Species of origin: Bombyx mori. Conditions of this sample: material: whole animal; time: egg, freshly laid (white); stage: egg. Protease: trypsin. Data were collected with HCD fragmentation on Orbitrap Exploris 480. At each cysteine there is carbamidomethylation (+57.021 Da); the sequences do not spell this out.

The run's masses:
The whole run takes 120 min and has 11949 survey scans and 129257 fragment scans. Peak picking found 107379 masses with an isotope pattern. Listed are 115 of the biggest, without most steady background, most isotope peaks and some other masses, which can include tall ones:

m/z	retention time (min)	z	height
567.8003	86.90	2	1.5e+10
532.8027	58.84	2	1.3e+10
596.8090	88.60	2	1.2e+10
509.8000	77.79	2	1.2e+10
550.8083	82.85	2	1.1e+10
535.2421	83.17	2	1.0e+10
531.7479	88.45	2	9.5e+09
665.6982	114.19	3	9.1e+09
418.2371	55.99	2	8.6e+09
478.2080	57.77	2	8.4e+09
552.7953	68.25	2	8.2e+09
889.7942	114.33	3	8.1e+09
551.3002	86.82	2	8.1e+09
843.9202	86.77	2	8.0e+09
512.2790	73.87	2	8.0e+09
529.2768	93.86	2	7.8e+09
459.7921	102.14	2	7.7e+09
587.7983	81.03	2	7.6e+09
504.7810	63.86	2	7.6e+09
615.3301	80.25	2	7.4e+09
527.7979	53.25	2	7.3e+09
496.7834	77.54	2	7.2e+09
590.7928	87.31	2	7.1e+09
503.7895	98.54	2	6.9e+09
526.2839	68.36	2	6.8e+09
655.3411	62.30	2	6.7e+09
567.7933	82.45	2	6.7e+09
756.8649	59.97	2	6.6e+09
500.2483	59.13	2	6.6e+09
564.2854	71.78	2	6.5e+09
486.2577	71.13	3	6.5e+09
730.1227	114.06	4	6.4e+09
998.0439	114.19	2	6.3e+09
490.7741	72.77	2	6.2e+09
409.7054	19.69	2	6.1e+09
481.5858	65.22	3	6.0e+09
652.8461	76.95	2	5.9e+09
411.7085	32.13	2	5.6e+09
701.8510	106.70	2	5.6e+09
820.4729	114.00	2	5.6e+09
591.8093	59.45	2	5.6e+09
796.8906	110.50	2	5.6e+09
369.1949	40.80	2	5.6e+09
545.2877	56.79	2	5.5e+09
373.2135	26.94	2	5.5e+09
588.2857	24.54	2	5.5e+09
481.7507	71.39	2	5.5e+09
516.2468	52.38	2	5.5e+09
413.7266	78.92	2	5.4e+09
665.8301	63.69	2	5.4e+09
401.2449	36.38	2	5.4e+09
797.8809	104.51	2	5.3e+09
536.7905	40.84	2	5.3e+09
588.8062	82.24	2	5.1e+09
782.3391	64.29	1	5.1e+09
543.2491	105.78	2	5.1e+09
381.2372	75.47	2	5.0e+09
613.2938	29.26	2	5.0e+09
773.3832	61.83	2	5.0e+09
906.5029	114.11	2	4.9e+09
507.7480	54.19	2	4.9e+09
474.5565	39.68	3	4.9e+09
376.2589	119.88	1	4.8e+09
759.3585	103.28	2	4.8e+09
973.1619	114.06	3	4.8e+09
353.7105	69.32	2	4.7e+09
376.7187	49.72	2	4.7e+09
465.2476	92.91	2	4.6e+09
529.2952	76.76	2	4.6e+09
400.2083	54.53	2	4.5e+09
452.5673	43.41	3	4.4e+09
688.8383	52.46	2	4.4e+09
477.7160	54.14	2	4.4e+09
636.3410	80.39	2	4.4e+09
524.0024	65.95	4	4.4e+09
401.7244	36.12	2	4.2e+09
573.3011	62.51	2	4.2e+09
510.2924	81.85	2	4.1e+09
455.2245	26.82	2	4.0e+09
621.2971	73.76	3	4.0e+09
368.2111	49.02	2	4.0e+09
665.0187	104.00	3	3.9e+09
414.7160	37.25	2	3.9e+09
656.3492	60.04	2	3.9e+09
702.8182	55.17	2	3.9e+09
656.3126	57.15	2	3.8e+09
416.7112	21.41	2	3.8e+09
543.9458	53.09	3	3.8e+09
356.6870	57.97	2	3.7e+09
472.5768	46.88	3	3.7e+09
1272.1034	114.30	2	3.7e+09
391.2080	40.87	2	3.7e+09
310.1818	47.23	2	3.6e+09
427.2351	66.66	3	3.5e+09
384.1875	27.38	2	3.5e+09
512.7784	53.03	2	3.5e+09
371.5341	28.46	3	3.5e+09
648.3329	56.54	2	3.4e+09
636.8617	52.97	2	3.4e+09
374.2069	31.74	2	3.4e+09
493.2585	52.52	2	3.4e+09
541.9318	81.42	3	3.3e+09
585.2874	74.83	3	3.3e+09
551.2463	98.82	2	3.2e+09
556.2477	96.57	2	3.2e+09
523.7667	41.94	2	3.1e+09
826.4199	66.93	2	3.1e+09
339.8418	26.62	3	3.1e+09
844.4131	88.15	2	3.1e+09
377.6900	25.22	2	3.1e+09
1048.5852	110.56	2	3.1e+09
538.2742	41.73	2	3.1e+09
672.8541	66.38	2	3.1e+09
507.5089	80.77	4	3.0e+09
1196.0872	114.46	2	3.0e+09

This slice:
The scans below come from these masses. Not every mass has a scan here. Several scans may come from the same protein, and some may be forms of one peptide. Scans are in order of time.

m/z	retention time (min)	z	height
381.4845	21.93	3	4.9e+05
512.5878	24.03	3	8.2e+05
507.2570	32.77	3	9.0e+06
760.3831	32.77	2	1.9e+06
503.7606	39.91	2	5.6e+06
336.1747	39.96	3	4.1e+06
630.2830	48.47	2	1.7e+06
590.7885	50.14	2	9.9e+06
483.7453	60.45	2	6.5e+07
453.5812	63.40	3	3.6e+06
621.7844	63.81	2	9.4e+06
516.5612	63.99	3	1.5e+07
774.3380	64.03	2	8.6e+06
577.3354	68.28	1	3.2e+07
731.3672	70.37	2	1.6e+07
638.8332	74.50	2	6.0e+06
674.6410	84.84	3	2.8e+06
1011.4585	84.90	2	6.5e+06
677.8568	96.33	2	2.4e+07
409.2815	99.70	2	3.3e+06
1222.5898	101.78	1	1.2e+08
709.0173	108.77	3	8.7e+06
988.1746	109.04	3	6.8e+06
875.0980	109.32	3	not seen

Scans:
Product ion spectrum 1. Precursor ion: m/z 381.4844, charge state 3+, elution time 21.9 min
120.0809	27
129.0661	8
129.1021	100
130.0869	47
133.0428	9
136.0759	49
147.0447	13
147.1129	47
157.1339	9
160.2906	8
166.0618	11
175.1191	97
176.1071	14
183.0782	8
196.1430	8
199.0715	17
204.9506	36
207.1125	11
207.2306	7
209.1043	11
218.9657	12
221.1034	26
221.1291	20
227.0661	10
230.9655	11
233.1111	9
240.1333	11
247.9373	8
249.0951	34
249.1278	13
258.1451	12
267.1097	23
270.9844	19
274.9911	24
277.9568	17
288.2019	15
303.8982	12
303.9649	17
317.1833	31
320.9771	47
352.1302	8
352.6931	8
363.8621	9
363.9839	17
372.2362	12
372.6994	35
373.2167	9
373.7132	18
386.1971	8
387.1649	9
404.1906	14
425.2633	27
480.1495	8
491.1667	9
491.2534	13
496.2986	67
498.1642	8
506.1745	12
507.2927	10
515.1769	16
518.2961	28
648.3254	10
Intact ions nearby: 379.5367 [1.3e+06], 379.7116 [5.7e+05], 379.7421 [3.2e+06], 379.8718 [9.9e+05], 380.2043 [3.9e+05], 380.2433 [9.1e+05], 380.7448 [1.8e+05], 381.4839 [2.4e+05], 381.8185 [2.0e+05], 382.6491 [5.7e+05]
Top hit: unidentified

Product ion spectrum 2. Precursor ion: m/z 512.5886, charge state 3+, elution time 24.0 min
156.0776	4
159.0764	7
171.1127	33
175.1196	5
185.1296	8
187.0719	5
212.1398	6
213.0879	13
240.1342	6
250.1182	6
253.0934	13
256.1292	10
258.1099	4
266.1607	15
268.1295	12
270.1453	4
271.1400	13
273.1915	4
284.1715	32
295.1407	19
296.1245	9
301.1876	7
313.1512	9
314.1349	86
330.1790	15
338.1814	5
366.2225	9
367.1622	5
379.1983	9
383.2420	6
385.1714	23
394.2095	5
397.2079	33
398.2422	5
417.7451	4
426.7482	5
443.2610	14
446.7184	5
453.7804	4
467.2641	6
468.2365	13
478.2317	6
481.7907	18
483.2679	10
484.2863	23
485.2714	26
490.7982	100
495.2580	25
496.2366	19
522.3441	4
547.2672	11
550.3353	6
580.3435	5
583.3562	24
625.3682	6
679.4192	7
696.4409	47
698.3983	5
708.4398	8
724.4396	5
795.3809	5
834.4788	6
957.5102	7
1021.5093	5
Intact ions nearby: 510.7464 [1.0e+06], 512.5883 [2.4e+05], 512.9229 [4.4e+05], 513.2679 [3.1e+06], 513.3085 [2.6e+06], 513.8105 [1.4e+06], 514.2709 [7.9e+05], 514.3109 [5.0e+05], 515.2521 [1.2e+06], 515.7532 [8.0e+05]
Top hit: AGESAVSTASKPQM(+15.99)R
Confidence: probable, 90%
Annotation: 175.1196 (y1); 258.1099 (b3); 338.1814 (y5^2); 483.2679 (y4-CH4SO); 495.2580 (b11^2); 547.2672 (y4); 698.3983 (y6-CH4SO); 957.5102 (y9-CH4SO); 1021.5093 (y9)

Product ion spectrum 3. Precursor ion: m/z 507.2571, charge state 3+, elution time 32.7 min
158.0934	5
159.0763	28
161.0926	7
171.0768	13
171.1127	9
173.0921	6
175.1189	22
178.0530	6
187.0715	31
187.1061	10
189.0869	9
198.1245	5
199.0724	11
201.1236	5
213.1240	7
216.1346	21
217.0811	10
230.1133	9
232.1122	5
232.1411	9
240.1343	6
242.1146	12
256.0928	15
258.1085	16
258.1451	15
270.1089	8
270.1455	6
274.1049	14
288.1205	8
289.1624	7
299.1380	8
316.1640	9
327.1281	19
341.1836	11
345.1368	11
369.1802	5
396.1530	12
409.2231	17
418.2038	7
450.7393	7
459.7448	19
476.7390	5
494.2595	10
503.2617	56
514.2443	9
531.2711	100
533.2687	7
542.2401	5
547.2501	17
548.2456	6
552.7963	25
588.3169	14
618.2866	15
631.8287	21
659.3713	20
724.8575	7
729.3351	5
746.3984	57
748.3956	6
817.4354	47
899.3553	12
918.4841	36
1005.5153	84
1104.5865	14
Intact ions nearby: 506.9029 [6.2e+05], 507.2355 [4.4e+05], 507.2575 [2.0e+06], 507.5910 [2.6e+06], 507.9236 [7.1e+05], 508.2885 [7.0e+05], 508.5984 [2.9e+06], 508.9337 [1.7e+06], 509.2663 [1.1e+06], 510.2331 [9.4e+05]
Compared with scan 2, this peptide measures about 15.99 Da lighter. Shared peaks include scan 2's b3 and y1. Shifted by that mass: that scan's y4 to 531.2711, y9 to 1005.5153.
Top hit: AGESAVSTASKPQMR
Confidence: secure, 99%
Annotation: 158.0934 (y1-NH3); 159.0763 (int SA); 161.0926 (int ST-CO); 171.0768 (int ST-H2O); 171.1127 (int AV); 173.0921 (int TA); 175.1189 (y1); 187.0715 (int GE); 187.1061 (int VS); 189.0869 (int ST); 198.1245 (int SK-H2O); 199.0724 (int ES-H2O); 216.1346 (int SK); 217.0811 (int ES); 230.1133 (a3); 240.1343 (int SAV-H2O); 256.0928 (int GES-H2O); 258.1085 (b3); 258.1451 (int SAV); 270.1089 (int ESA-H2O); 274.1049 (int GES); 288.1205 (int ESA); 327.1281 (b4-H2O); 345.1368 (b4); 409.2231 (y7^2); 450.7393 (y8-H2O^2); 459.7448 (y8^2); 494.2595 (y9-H2O^2); 503.2617 (y9^2); 514.2443 (y4-NH3); 531.2711 (y4); 552.7963 (y10^2); 588.3169 (y11^2); 631.8287 (y12^2); 659.3713 (y5); 724.8575 (y14^2); 746.3984 (y6); 817.4354 (y7); 918.4841 (y8); 1005.5153 (y9); 1104.5865 (y10)

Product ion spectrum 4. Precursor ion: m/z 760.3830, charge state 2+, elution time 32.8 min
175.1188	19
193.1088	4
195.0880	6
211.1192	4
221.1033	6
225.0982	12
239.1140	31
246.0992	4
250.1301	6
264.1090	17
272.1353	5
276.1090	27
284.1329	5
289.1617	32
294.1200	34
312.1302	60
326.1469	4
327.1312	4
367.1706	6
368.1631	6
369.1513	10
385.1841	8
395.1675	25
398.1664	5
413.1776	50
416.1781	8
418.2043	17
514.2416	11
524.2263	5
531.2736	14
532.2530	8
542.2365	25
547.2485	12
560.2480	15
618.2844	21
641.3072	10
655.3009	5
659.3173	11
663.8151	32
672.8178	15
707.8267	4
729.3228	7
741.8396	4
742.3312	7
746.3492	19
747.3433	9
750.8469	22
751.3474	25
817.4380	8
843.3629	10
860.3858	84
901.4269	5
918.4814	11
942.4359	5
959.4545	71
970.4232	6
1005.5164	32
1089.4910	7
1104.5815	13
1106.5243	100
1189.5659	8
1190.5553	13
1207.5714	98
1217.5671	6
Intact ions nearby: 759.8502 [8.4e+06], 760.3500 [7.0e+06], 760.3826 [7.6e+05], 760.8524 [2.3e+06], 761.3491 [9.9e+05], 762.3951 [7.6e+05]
The same neutral mass as scan 3, at another charge and at about the same time. Shared peaks include scan 3's y1, y4, y7, y8, y9 and y10.
Top hit: AGESAVSTASKPQMR
Confidence: probable, 90%
Annotation: 175.1188 (y1); 327.1312 (b4-H2O); 398.1664 (b5-H2O); 416.1781 (b5); 514.2416 (y4-NH3); 531.2736 (y4); 817.4380 (y7); 918.4814 (y8); 1005.5164 (y9); 1104.5815 (y10)
Probably mixed in: SSHTFVNQAEENR (2+, m/z 759.85): 289.1617 (y2); 312.1302 (b3); 413.1776 (b4); 418.2043 (y3); 547.2485 (y4); 560.2480 (b5); 618.2844 (y5); 659.3173 (b6); 746.3492 (y6); 860.3858 (y7); 959.4545 (y8); 1106.5243 (y9); 1207.5714 (y10)

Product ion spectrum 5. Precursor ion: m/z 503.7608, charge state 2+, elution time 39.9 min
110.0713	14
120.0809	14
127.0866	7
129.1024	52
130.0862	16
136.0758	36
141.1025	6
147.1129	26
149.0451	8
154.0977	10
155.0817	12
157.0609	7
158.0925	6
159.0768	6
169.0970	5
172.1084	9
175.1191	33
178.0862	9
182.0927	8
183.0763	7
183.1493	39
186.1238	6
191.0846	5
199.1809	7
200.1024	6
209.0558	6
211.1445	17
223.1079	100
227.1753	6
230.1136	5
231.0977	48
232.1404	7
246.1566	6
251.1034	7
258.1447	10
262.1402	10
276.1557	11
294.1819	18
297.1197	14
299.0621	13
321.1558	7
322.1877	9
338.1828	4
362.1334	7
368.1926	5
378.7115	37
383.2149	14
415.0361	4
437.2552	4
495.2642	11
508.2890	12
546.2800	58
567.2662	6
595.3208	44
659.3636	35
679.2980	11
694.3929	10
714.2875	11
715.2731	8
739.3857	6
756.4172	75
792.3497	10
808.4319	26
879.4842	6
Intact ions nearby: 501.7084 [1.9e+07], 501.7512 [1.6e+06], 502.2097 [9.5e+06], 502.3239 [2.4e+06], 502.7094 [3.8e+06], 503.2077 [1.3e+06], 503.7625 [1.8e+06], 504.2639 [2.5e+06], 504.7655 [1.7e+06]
Top hit: SYPLYHAR
Confidence: secure, 99%
Annotation: 110.0713 (H immonium); 136.0758 (Y immonium); 158.0925 (y1-NH3); 175.1191 (y1); 183.1493 (int PL-CO); 211.1445 (int PL); 223.1079 (a2); 246.1566 (y2); 251.1034 (b2); 378.7115 (y6^2); 383.2149 (y3); 546.2800 (y4); 659.3636 (y5); 739.3857 (y6-NH3); 756.4172 (y6)

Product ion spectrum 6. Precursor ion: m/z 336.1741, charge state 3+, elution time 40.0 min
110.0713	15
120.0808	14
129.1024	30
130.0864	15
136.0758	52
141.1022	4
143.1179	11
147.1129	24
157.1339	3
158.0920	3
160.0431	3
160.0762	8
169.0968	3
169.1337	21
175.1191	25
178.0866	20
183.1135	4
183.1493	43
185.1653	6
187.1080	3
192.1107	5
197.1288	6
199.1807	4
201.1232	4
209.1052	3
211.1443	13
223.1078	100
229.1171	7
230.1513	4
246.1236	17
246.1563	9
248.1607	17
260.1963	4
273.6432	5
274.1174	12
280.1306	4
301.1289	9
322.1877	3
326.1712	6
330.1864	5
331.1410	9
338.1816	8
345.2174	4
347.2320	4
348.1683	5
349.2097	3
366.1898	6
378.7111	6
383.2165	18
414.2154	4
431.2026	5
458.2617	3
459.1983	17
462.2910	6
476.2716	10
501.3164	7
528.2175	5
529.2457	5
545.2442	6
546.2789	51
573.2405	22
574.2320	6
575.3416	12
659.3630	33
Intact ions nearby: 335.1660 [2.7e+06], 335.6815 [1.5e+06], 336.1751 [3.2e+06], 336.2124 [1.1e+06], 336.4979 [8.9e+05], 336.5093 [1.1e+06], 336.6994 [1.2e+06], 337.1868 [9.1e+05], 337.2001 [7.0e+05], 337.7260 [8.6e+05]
The same neutral mass as scan 5, at another charge and at about the same time. The peaks in common include that scan's y1, y2, y3, y4, y5 and y6^2.
Top hit: SYPLYHAR
Confidence: secure, 99%
Annotation: 110.0713 (H immonium); 136.0758 (Y immonium); 158.0920 (y1-NH3); 175.1191 (y1); 183.1493 (int PL-CO); 192.1107 (y3^2); 209.1052 (int HA); 211.1443 (int PL); 223.1078 (a2); 246.1563 (y2); 273.6432 (y4^2); 301.1289 (int YH); 330.1864 (y5^2); 366.1898 (y3-NH3); 378.7111 (y6^2); 383.2165 (y3); 414.2154 (int LYH); 546.2789 (y4); 659.3630 (y5)

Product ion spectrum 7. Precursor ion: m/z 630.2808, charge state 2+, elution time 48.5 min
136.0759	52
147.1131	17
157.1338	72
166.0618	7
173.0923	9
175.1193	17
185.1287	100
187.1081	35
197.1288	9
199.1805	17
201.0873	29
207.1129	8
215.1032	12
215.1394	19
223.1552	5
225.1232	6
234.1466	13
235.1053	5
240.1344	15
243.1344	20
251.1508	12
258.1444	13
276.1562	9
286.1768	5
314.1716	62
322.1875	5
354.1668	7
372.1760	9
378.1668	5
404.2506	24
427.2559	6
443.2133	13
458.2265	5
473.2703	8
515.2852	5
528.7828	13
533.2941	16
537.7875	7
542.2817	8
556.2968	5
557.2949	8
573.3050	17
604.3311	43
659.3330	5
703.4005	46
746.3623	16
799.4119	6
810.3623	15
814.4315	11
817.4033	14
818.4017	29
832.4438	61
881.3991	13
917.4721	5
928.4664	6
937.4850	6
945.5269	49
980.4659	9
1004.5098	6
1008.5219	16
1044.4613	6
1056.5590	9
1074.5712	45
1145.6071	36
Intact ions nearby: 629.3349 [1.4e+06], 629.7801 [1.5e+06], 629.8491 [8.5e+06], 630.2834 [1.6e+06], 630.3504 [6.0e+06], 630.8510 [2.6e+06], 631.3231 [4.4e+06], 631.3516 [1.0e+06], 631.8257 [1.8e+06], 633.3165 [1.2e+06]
Top hit: DVYASCM(+15.99)GIAR at M+1
Confidence: uncertain, 45%
Alternative assignments: something else [uncertain, 55%]
Annotation: 136.0759 (Y immonium); 175.1193 (y1); 187.1081 (a2); 215.1032 (b2); 378.1668 (b3); 659.3330 (y6-CH4SO); 746.3623 (y7-CH4SO); 810.3623 (y7); 817.4033 (y8-CH4SO); 818.4017 (y8-CH4SO iso1); 881.3991 (y8); 980.4659 (y9-CH4SO); 1044.4613 (y9)

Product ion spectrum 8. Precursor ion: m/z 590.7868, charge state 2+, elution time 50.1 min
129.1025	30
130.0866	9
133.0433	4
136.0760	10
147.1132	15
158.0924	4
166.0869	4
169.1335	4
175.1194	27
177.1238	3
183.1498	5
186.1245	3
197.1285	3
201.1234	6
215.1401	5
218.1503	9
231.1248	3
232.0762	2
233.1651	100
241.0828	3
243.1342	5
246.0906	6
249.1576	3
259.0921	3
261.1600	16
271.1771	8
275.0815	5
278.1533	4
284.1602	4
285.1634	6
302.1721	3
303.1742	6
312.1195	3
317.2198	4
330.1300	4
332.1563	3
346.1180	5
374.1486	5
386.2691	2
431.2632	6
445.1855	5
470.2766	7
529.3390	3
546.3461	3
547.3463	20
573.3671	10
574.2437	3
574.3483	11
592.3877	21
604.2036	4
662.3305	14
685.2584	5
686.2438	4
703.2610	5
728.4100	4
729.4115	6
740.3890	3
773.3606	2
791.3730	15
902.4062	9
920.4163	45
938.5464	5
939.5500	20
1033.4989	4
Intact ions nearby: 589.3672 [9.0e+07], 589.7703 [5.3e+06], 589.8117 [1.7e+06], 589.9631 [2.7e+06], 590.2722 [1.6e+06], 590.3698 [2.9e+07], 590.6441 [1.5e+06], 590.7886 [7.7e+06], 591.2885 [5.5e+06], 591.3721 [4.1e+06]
Top hit: FIEEACNVAK
Confidence: secure, 99%
Annotation: 129.1025 (y1-H2O); 130.0866 (y1-NH3); 133.0433 (C(cam) immonium); 147.1132 (y1); 201.1234 (y2-NH3); 215.1401 (int IE-CO); 218.1503 (y2); 232.0762 (int AC); 233.1651 (a2); 241.0828 (int EE-H2O); 243.1342 (int IE); 259.0921 (int EE); 261.1600 (b2); 275.0815 (int CN); 312.1195 (int EEA-H2O); 317.2198 (y3); 330.1300 (int EEA); 346.1180 (int ACN); 374.1486 (int CNV); 431.2632 (y4); 445.1855 (int ACNV); 662.3305 (y6); 773.3606 (y7-H2O); 791.3730 (y7); 902.4062 (y8-H2O); 920.4163 (y8); 1033.4989 (y9)

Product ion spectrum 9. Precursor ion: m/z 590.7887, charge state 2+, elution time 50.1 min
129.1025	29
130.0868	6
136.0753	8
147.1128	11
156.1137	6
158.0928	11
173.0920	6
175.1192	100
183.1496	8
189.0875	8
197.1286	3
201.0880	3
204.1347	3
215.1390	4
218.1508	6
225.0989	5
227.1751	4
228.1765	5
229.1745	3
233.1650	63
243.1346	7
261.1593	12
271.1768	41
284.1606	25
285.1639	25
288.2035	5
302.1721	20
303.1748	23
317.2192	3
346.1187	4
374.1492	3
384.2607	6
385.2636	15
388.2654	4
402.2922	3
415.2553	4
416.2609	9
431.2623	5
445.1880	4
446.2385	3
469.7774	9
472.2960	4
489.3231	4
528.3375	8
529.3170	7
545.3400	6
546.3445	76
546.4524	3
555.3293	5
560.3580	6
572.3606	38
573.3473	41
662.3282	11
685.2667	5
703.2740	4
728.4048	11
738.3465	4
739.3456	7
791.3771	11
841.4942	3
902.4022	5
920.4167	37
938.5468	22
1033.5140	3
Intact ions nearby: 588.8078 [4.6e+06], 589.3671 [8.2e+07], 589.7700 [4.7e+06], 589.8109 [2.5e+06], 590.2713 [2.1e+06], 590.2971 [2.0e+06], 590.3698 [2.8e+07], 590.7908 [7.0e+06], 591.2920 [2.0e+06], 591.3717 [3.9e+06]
Same precursor as scan 8 and at about the same time. Recurring here: that scan's y1, y2, y3, y4, y6, y7, y8 and y9.
Top hit: FIEEACNVAK
Confidence: secure, 99%
Annotation: 129.1025 (y1-H2O); 130.0868 (y1-NH3); 147.1128 (y1); 218.1508 (y2); 233.1650 (a2); 261.1593 (b2); 317.2192 (y3); 346.1187 (int ACN); 374.1492 (int CNV); 431.2623 (y4); 445.1880 (int ACNV); 662.3282 (y6); 791.3771 (y7); 902.4022 (y8-H2O); 920.4167 (y8); 1033.5140 (y9)

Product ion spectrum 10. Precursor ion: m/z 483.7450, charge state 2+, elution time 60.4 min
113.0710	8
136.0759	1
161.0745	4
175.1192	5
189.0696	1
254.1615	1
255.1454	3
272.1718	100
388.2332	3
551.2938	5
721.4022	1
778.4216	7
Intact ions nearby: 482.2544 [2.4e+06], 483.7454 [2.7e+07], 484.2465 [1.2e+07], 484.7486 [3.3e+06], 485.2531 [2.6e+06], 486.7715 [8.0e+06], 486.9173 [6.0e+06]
Top hit: GMGGLYGVGR
Confidence: secure, 99%
Annotation: 136.0759 (Y immonium); 161.0745 (a2); 175.1192 (y1); 189.0696 (b2); 388.2332 (y4); 551.2938 (y5); 721.4022 (y7); 778.4216 (y8)

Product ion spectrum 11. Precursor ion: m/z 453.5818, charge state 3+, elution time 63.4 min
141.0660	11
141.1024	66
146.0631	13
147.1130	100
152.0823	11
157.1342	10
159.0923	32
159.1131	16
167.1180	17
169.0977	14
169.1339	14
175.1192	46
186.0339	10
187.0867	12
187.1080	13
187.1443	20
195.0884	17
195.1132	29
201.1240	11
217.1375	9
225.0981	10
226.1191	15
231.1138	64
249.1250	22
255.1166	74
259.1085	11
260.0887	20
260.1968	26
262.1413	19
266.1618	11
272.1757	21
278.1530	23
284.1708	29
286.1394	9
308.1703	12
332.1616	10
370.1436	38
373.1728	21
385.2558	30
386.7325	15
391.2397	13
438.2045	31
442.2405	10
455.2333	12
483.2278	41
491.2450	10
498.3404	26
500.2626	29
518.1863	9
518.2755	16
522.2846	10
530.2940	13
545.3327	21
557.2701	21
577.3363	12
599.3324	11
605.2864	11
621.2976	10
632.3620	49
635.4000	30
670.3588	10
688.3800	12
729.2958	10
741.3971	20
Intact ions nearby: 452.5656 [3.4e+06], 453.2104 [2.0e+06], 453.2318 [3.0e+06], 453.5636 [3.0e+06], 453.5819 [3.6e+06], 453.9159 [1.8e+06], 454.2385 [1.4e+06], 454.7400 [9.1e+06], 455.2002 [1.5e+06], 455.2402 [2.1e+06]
Top hit: LWATDHHLPLR
Confidence: secure, 99%
Annotation: 159.0923 (W immonium); 175.1192 (y1); 272.1757 (a2); 385.2558 (y3); 386.7325 (y6^2); 498.3404 (y4); 530.2940 (y9^2); 635.4000 (y5)

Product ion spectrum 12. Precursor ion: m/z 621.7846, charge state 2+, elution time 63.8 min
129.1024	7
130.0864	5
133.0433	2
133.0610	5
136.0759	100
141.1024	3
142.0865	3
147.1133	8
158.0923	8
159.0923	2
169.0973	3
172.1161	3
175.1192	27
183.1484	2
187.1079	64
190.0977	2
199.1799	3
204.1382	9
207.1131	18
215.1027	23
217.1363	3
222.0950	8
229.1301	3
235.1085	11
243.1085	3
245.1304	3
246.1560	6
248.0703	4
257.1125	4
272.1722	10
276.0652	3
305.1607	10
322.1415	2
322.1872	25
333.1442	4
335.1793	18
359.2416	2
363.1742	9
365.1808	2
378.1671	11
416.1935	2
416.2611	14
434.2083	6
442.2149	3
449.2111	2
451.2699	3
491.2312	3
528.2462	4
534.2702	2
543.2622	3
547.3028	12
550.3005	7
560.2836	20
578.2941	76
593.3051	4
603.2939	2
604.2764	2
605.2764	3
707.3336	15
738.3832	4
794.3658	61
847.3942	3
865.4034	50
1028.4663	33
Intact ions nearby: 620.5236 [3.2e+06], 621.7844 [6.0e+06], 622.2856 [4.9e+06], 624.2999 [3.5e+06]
Top hit: DVYASCMGIAR
Confidence: secure, 99%
Annotation: 133.0433 (C(cam) immonium); 136.0759 (Y immonium); 158.0923 (y1-NH3); 175.1192 (y1); 187.1079 (a2); 207.1131 (int YA-CO); 215.1027 (b2); 229.1301 (y2-NH3); 235.1085 (int YA); 246.1560 (y2); 248.0703 (int SC); 322.1415 (int YAS); 359.2416 (y3); 378.1671 (b3); 416.2611 (y4); 547.3028 (y5); 707.3336 (y6); 794.3658 (y7); 847.3942 (y8-H2O); 865.4034 (y8); 1028.4663 (y9)

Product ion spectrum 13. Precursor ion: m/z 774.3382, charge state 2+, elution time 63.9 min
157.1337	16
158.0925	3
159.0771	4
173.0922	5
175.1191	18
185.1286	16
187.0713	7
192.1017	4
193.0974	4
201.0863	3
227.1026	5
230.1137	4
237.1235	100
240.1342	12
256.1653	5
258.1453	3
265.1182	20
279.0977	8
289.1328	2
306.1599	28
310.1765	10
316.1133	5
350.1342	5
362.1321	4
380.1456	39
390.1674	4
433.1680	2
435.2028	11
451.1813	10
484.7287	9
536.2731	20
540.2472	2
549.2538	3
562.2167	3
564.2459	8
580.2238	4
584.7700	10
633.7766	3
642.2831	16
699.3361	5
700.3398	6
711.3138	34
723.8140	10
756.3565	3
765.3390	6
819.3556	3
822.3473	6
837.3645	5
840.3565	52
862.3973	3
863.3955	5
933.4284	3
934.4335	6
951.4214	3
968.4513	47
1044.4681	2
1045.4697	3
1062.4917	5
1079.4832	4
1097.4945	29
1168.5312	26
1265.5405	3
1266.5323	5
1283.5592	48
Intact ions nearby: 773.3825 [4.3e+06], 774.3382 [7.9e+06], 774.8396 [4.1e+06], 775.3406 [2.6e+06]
Top hit: TYDAEKEFEEMR
Confidence: secure, 99%
Annotation: 158.0925 (y1-NH3); 159.0771 (int DA-CO); 173.0922 (int AE-CO); 175.1191 (y1); 187.0713 (int DA); 201.0863 (int AE); 237.1235 (a2); 240.1342 (int EK-H2O); 258.1453 (int EK); 265.1182 (b2); 279.0977 (int YD); 289.1328 (y2-NH3); 306.1599 (y2); 316.1133 (int DAE); 350.1342 (int YDA); 362.1321 (b3-H2O); 380.1456 (b3); 433.1680 (b4-H2O); 435.2028 (y3); 451.1813 (b4); 484.7287 (y7^2); 540.2472 (y8-H2O^2); 549.2538 (y8^2); 562.2167 (b5-H2O); 564.2459 (y4); 580.2238 (b5); 584.7700 (y9^2); 642.2831 (y10^2); 711.3138 (y5); 723.8140 (y11^2); 765.3390 (parent-H2O^2); 819.3556 (b7-H2O); 822.3473 (y6-H2O); 837.3645 (b7); 840.3565 (y6); 951.4214 (y7-NH3); 968.4513 (y7); 1079.4832 (y8-H2O); 1097.4945 (y8); 1168.5312 (y9); 1265.5405 (y10-H2O); 1266.5323 (y10-NH3); 1283.5592 (y10)
Probably mixed in: ALATQQAYYPEYK (2+, m/z 773.38): 185.1286 (b2); 256.1653 (b3); 310.1765 (y2); 536.2731 (y4); 699.3361 (y5); 862.3973 (y6)

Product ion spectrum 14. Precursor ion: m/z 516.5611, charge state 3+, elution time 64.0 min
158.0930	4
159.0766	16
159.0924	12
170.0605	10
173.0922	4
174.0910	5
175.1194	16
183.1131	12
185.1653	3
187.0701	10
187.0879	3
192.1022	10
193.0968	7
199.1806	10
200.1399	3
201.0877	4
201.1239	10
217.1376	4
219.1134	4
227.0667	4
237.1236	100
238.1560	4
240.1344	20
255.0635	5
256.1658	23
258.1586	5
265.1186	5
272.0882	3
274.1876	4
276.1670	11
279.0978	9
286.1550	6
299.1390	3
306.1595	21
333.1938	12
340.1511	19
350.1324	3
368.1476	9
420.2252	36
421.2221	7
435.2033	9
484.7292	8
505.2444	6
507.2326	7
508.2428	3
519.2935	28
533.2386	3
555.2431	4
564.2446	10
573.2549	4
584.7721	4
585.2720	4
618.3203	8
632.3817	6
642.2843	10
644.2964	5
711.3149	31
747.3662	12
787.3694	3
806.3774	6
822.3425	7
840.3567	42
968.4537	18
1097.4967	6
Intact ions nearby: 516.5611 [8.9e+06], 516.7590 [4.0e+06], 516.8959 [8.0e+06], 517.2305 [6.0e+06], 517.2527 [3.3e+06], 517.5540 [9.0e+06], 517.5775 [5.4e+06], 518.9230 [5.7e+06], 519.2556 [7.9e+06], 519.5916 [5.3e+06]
Same neutral mass as scan 13, in a different charge state and at about the same time. Shared peaks include scan 13's y4, y5, y6, y7, y7^2, y8, y9^2 and y10^2.
Top hit: TYDAEKEFEEMR
Confidence: secure, 99%
Annotation: 158.0930 (y1-NH3); 159.0766 (int DA-CO); 173.0922 (int AE-CO); 175.1194 (y1); 187.0701 (int DA); 201.0877 (int AE); 237.1236 (a2); 265.1186 (b2); 279.0978 (int YD); 306.1595 (y2); 435.2033 (y3); 484.7292 (y7^2); 564.2446 (y4); 584.7721 (y9^2); 585.2720 (y9^2 iso1); 642.2843 (y10^2); 711.3149 (y5); 822.3425 (y6-H2O); 840.3567 (y6); 968.4537 (y7); 1097.4967 (y8)

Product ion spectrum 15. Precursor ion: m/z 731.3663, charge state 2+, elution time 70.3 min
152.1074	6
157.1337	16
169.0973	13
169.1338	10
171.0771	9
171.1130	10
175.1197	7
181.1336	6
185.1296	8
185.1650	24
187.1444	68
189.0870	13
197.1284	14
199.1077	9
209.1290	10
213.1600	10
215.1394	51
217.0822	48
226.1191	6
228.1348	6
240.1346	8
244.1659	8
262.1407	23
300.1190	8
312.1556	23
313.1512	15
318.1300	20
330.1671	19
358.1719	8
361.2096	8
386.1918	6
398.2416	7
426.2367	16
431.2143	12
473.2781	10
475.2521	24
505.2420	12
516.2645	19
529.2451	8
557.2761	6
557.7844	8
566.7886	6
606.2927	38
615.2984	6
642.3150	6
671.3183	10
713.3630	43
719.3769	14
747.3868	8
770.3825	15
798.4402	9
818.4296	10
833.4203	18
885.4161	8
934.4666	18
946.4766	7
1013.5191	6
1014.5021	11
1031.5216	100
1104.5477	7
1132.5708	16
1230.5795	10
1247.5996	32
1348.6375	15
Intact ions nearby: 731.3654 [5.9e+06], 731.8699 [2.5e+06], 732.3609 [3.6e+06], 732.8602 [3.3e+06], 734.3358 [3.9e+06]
Top hit: ITDTPTNIMNVDK
Confidence: secure, 99%
Annotation: 171.1130 (int TP-CO); 187.1444 (a2); 189.0870 (int TD-CO); 197.1284 (b2-H2O); 199.1077 (int TP); 215.1394 (b2); 217.0822 (int TD); 228.1348 (int NI); 262.1407 (y2); 300.1190 (int TDT-H2O); 312.1556 (b3-H2O); 313.1512 (int PTN); 318.1300 (int TDT); 330.1671 (b3); 361.2096 (y3); 426.2367 (int PTNI); 431.2143 (b4); 475.2521 (y4); 516.2645 (y9^2); 557.2761 (int PTNIM); 557.7844 (y10-H2O^2); 566.7886 (y10^2); 606.2927 (y5); 615.2984 (y11-H2O^2); 671.3183 (int PTNIMN); 719.3769 (y6); 833.4203 (y7); 934.4666 (y8); 1013.5191 (y9-H2O); 1014.5021 (y9-NH3); 1031.5216 (y9); 1132.5708 (y10); 1230.5795 (y11-NH3); 1247.5996 (y11); 1348.6375 (y12)

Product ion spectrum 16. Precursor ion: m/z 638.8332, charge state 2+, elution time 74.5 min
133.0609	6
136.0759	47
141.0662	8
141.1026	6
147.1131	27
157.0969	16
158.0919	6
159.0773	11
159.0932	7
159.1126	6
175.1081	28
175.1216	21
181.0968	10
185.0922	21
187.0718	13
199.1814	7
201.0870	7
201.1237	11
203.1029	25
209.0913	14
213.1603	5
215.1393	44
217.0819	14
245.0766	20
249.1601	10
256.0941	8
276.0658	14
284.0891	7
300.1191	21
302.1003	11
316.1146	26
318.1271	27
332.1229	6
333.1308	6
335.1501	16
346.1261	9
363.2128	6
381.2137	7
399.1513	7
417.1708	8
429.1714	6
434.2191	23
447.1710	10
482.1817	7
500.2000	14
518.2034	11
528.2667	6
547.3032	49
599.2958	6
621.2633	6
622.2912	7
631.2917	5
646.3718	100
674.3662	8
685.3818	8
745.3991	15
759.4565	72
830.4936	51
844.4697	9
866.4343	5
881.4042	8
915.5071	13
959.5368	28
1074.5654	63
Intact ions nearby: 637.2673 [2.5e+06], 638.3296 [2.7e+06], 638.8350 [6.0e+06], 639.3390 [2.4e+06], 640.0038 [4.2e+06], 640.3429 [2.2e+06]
Top hit: TTDEAIVLVCR
Confidence: secure, 99%
Annotation: 158.0919 (y1-NH3); 175.1081 (a2); 175.1216 (y1); 185.0922 (b2-H2O); 201.0870 (int EA); 203.1029 (b2); 213.1603 (int IV); 217.0819 (int TD); 245.0766 (int DE); 300.1191 (b3-H2O); 316.1146 (int DEA); 318.1271 (b3); 335.1501 (y2); 346.1261 (int TDE); 434.2191 (y3); 447.1710 (b4); 500.2000 (b5-H2O); 547.3032 (y4); 631.2917 (b6); 646.3718 (y5); 759.4565 (y6); 830.4936 (y7); 959.5368 (y8); 1074.5654 (y9)

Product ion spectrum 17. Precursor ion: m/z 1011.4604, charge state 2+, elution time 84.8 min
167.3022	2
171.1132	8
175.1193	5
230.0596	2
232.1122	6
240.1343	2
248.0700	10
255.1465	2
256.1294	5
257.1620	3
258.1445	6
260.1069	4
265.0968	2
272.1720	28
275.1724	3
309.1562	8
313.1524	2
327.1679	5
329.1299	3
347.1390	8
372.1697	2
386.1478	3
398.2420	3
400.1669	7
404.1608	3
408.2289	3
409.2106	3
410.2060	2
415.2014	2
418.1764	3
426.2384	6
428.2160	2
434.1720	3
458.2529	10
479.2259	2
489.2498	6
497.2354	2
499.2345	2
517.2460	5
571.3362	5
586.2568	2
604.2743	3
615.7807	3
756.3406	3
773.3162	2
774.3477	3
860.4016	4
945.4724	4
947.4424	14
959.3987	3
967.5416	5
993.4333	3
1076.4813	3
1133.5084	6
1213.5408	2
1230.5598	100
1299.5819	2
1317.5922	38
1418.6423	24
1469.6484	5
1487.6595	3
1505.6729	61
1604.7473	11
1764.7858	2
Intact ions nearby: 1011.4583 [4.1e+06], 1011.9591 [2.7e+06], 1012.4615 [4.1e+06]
Top hit: GLSCVSTSPGESCELWPR
Confidence: secure, 99%
Annotation: 171.1132 (b2); 175.1193 (y1); 230.0596 (int SC-H2O); 232.1122 (int CV-CO); 240.1343 (b3-H2O); 248.0700 (int SC); 255.1465 (y2-NH3); 258.1445 (b3); 260.1069 (int CV); 272.1720 (y2); 329.1299 (int SCV-H2O); 347.1390 (int SCV); 400.1669 (b4-H2O); 418.1764 (b4); 434.1720 (int SCVS); 458.2529 (y3); 489.2498 (a5); 499.2345 (b5-H2O); 517.2460 (b5); 571.3362 (y4); 604.2743 (b6); 615.7807 (y10^2); 774.3477 (b8-H2O); 860.4016 (y6); 947.4424 (y7); 1076.4813 (y8); 1133.5084 (y9); 1213.5408 (y10-NH3); 1230.5598 (y10); 1299.5819 (y11-H2O); 1317.5922 (y11); 1418.6423 (y12); 1487.6595 (y13-H2O); 1505.6729 (y13); 1604.7473 (y14); 1764.7858 (y15)

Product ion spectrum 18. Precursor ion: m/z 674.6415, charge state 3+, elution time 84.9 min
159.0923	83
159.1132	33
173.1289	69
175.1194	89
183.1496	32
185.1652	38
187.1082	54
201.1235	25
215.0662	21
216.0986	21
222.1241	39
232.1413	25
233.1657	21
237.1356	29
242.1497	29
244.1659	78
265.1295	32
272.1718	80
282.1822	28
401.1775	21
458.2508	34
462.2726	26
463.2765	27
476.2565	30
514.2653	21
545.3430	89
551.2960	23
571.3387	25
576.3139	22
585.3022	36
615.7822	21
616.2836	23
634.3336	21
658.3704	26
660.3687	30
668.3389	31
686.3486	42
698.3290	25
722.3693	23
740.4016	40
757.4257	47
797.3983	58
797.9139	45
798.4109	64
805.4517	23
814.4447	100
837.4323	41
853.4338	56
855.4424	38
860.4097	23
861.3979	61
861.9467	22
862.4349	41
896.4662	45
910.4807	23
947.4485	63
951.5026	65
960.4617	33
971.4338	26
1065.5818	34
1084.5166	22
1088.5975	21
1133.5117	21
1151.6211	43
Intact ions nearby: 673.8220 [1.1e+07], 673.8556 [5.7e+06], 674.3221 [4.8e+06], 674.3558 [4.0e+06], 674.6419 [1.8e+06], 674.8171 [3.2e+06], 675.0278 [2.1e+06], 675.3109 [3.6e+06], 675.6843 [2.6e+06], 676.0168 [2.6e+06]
Same neutral mass as scan 17, at another charge and at about the same time. The peaks in common include scan 17's y1, y2, y3, y4, y6, y7, y9 and y10^2.
Top hit: GLSCVSTSPGESCELWPR
Confidence: probable, 90%
Annotation: 159.0923 (W immonium); 175.1194 (y1); 272.1718 (y2); 458.2508 (y3); 571.3387 (y4); 615.7822 (y10^2); 616.2836 (y10^2 iso1); 860.4097 (y6); 947.4485 (y7); 1133.5117 (y9)

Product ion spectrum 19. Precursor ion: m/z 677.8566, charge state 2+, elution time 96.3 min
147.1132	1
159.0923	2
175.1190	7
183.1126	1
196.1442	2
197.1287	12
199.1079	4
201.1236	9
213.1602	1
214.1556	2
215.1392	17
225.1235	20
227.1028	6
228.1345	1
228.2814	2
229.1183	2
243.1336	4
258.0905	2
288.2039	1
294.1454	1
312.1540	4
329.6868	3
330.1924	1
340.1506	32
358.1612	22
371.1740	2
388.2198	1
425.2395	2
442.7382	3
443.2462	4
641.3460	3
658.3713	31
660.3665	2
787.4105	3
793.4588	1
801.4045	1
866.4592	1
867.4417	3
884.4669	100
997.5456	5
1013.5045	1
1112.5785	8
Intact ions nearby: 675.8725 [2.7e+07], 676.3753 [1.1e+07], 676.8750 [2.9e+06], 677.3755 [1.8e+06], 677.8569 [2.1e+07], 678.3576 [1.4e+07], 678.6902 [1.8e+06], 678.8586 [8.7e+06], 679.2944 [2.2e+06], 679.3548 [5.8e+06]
Top hit: ELDIPEPCIIR
Confidence: secure, 99%
Annotation: 175.1190 (y1); 199.1079 (int PE-CO); 201.1236 (int LD-CO); 215.1392 (a2); 225.1235 (b2-H2O); 227.1028 (int PE); 229.1183 (int LD); 243.1336 (b2); 258.0905 (int PC); 288.2039 (y2); 329.6868 (y5^2); 340.1506 (b3-H2O); 358.1612 (b3); 371.1740 (int PCI); 442.7382 (y7^2); 641.3460 (y5-NH3); 658.3713 (y5); 787.4105 (y6); 866.4592 (y7-H2O); 867.4417 (y7-NH3); 884.4669 (y7); 997.5456 (y8); 1112.5785 (y9)

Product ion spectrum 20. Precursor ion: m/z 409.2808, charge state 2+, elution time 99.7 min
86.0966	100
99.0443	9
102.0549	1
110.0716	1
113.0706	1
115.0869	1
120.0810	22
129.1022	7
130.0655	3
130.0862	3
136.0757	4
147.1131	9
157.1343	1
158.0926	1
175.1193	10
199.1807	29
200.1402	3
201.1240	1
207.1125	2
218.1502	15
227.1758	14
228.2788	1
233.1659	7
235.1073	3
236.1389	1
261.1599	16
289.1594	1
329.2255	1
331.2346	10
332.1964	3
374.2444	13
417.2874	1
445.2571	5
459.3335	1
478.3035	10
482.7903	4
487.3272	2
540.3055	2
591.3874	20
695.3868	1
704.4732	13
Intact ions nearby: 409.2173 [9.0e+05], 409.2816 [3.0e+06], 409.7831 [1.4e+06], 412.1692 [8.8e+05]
Top hit: ILLFLAK
Confidence: uncertain, 50%
Alternative assignments: ILLFIAK [uncertain, 50%]
Leucine and isoleucine cannot be told apart here.
Annotation for the first candidate: 86.0966 (L/I immonium); 120.0810 (F immonium); 129.1022 (y1-H2O); 130.0862 (y1-NH3); 147.1131 (y1); 199.1807 (a2); 200.1402 (y2-H2O); 201.1240 (y2-NH3); 218.1502 (y2); 227.1758 (b2); 233.1659 (int LF-CO); 261.1599 (int LF); 331.2346 (y3); 332.1964 (int FLA); 374.2444 (int LLF); 459.3335 (a4); 478.3035 (y4); 487.3272 (b4); 591.3874 (y5); 704.4732 (y6)

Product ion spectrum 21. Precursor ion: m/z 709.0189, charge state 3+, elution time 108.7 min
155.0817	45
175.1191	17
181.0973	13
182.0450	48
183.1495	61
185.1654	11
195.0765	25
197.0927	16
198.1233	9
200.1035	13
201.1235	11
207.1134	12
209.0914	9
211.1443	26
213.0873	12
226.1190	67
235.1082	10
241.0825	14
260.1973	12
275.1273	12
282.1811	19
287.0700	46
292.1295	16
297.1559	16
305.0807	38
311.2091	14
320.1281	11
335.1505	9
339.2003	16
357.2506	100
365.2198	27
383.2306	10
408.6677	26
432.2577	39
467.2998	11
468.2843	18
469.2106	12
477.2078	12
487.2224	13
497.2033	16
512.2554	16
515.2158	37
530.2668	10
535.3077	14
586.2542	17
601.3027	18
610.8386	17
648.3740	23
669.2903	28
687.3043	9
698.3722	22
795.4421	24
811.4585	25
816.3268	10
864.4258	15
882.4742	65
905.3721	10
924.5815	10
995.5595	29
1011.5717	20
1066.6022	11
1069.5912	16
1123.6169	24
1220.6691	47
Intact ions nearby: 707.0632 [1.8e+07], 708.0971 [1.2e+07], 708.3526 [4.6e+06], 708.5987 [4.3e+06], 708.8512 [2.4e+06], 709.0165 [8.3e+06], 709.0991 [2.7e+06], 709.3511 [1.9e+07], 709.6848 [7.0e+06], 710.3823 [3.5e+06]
Top hit: not identified

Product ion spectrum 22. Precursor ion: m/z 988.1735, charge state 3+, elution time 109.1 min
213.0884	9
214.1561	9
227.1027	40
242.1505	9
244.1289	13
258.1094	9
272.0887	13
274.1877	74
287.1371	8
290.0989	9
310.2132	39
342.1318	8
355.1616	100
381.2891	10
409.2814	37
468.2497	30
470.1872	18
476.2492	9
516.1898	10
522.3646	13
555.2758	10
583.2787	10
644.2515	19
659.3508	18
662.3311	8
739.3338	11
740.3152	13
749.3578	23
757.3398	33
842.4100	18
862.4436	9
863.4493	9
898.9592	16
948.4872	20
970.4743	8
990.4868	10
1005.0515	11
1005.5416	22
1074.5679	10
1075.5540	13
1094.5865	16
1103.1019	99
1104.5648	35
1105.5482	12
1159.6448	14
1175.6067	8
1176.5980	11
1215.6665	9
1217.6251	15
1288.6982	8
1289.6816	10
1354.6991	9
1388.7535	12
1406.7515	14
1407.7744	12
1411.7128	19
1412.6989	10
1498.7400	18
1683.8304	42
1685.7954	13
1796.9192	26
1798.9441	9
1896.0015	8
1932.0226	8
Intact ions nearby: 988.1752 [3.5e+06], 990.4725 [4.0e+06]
Top hit: SSDPEQLPVLVIGQSGHLNQLSWSDVR at M+1
Confidence: probable, 90%
Annotation: 213.0884 (int DP); 214.1561 (int QL-CO); 227.1027 (int PE); 242.1505 (int QL); 258.1094 (int EQ); 272.0887 (b3-H2O); 274.1877 (y2); 290.0989 (b3); 310.2132 (int LPV); 342.1318 (int DPE); 355.1616 (int PEQ); 409.2814 (int PVLV); 468.2497 (int PEQL); 470.1872 (int DPEQ); 476.2492 (y4); 516.1898 (b5); 522.3646 (int PVLVI); 644.2515 (b6); 662.3311 (y5); 739.3338 (b7-H2O); 740.3152 (b7-NH3); 749.3578 (y6); 757.3398 (b7); 842.4100 (y15^2); 862.4436 (y7); 863.4493 (y7 iso1); 898.9592 (y16^2); 948.4872 (y17^2); 990.4868 (y8); 1005.0515 (y18^2); 1094.5865 (y20-NH3^2); 1103.1019 (y20^2); 1104.5648 (y9); 1159.6448 (y21^2); 1217.6251 (y10); 1354.6991 (y11); 1411.7128 (y12); 1498.7400 (y13); 1683.8304 (y15); 1796.9192 (y16); 1896.0015 (y17)

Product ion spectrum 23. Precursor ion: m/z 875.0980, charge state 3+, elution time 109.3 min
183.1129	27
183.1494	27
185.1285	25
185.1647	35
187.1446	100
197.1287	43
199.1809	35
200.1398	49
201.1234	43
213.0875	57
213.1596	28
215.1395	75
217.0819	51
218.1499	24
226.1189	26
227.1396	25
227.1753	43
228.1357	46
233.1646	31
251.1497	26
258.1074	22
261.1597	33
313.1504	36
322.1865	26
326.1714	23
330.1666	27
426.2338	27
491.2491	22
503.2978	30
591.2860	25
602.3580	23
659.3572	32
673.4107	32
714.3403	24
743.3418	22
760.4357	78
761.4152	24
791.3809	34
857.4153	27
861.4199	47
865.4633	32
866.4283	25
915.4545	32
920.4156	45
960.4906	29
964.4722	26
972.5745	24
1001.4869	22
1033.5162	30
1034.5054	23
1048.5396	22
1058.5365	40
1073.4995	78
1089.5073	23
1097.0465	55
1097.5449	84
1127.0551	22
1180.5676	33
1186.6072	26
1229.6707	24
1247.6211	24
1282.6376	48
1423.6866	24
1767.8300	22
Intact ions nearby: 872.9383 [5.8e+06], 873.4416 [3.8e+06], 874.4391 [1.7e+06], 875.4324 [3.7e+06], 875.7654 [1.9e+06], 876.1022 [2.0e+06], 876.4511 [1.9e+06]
Relative to scan 15, the neutral mass is about 1161.55 Da heavier. Recurring here: that scan's b2 and b3. Shifted by that mass, divided by the ion's charge: that scan's y2 to 1423.6866 (y12 here), y5 to 1767.8300 (y15 here), y9^2 to 1097.0465 (y19^2 here).
Top hit: ITDTPTNIMNVDKFIEEACNVAK
Confidence: secure, 99%
Annotation: 187.1446 (a2); 197.1287 (b2-H2O); 200.1398 (y2-H2O); 201.1234 (y2-NH3); 215.1395 (b2); 218.1499 (y2); 313.1504 (int PTN); 330.1666 (b3); 426.2338 (int PTNI); 591.2860 (y5); 791.3809 (y7); 920.4156 (y8); 1033.5162 (y9); 1097.0465 (y19^2); 1097.5449 (y19^2 iso1); 1180.5676 (y10); 1423.6866 (y12); 1767.8300 (y15)

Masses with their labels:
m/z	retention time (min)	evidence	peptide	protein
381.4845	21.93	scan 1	unlabelled	-
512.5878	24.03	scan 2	AGESAVSTASKPQM(+15.99)R	Mitochondrial cytochrome c oxidase subunit VIc/VIIs domain-containing protein (A0A8R1WK62)
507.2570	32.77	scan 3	AGESAVSTASKPQMR	Mitochondrial cytochrome c oxidase subunit VIc/VIIs domain-containing protein (A0A8R1WK62)
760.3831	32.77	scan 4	AGESAVSTASKPQMR	Mitochondrial cytochrome c oxidase subunit VIc/VIIs domain-containing protein (A0A8R1WK62)
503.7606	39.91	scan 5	SYPLYHAR	Cytosol aminopeptidase domain-containing protein (A0A8R2M479)
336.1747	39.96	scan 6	SYPLYHAR	Cytosol aminopeptidase domain-containing protein (A0A8R2M479)
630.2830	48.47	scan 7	DVYASCM(+15.99)GIAR at M+1 (only a guess)	Cytosol aminopeptidase domain-containing protein (A0A8R2M479), if the peptide is right
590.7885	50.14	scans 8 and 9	FIEEACNVAK	Cytosol aminopeptidase domain-containing protein (A0A8R2M479)
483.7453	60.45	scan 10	GMGGLYGVGR	Cytosol aminopeptidase domain-containing protein (A0A8R2M479)
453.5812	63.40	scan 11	LWATDHHLPLR	Transcription initiation factor TFIID subunit 5 (A0A8R2AQD8)
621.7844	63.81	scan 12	DVYASCMGIAR	Cytosol aminopeptidase domain-containing protein (A0A8R2M479)
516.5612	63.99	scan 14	TYDAEKEFEEMR	Mitochondrial cytochrome c oxidase subunit VIc/VIIs domain-containing protein (A0A8R1WK62)
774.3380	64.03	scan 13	TYDAEKEFEEMR	Mitochondrial cytochrome c oxidase subunit VIc/VIIs domain-containing protein (A0A8R1WK62)
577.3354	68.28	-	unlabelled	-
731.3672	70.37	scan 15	ITDTPTNIMNVDK	Cytosol aminopeptidase domain-containing protein (A0A8R2M479)
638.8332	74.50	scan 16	TTDEAIVLVCR	Cytosol aminopeptidase domain-containing protein (A0A8R2M479)
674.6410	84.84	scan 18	GLSCVSTSPGESCELWPR	Cytosol aminopeptidase domain-containing protein (A0A8R2M479)
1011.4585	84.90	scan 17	GLSCVSTSPGESCELWPR	Cytosol aminopeptidase domain-containing protein (A0A8R2M479)
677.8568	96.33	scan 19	ELDIPEPCIIR	Cytosol aminopeptidase domain-containing protein (A0A8R2M479)
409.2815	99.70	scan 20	ILLFLAK (I or L uncertain)	Death domain-containing protein (A0A8R2DQD2)
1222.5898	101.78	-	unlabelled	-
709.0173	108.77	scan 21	unlabelled	-
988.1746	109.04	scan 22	SSDPEQLPVLVIGQSGHLNQLSWSDVR at M+1	Cytosol aminopeptidase domain-containing protein (A0A8R2M479)
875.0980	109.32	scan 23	ITDTPTNIMNVDKFIEEACNVAK	Cytosol aminopeptidase domain-containing protein (A0A8R2M479)

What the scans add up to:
- Scans 2, 3, 4, 13 and 14: 2 peptides of Mitochondrial cytochrome c oxidase subunit VIc/VIIs domain-containing protein (A0A8R1WK62). These scans cover residues 2-16 and 59-70 of its 78 residues.
- Scans 5, 6, 8, 9, 10, 12, 15, 16, 17, 18, 19, 22 and 23: 10 peptides of Cytosol aminopeptidase domain-containing protein (A0A8R2M479). These scans cover residues 39-65, 80-97, 130-140, 143-161, 224-257 and 265-274 of its 546 residues. Scan 7 may belong here too.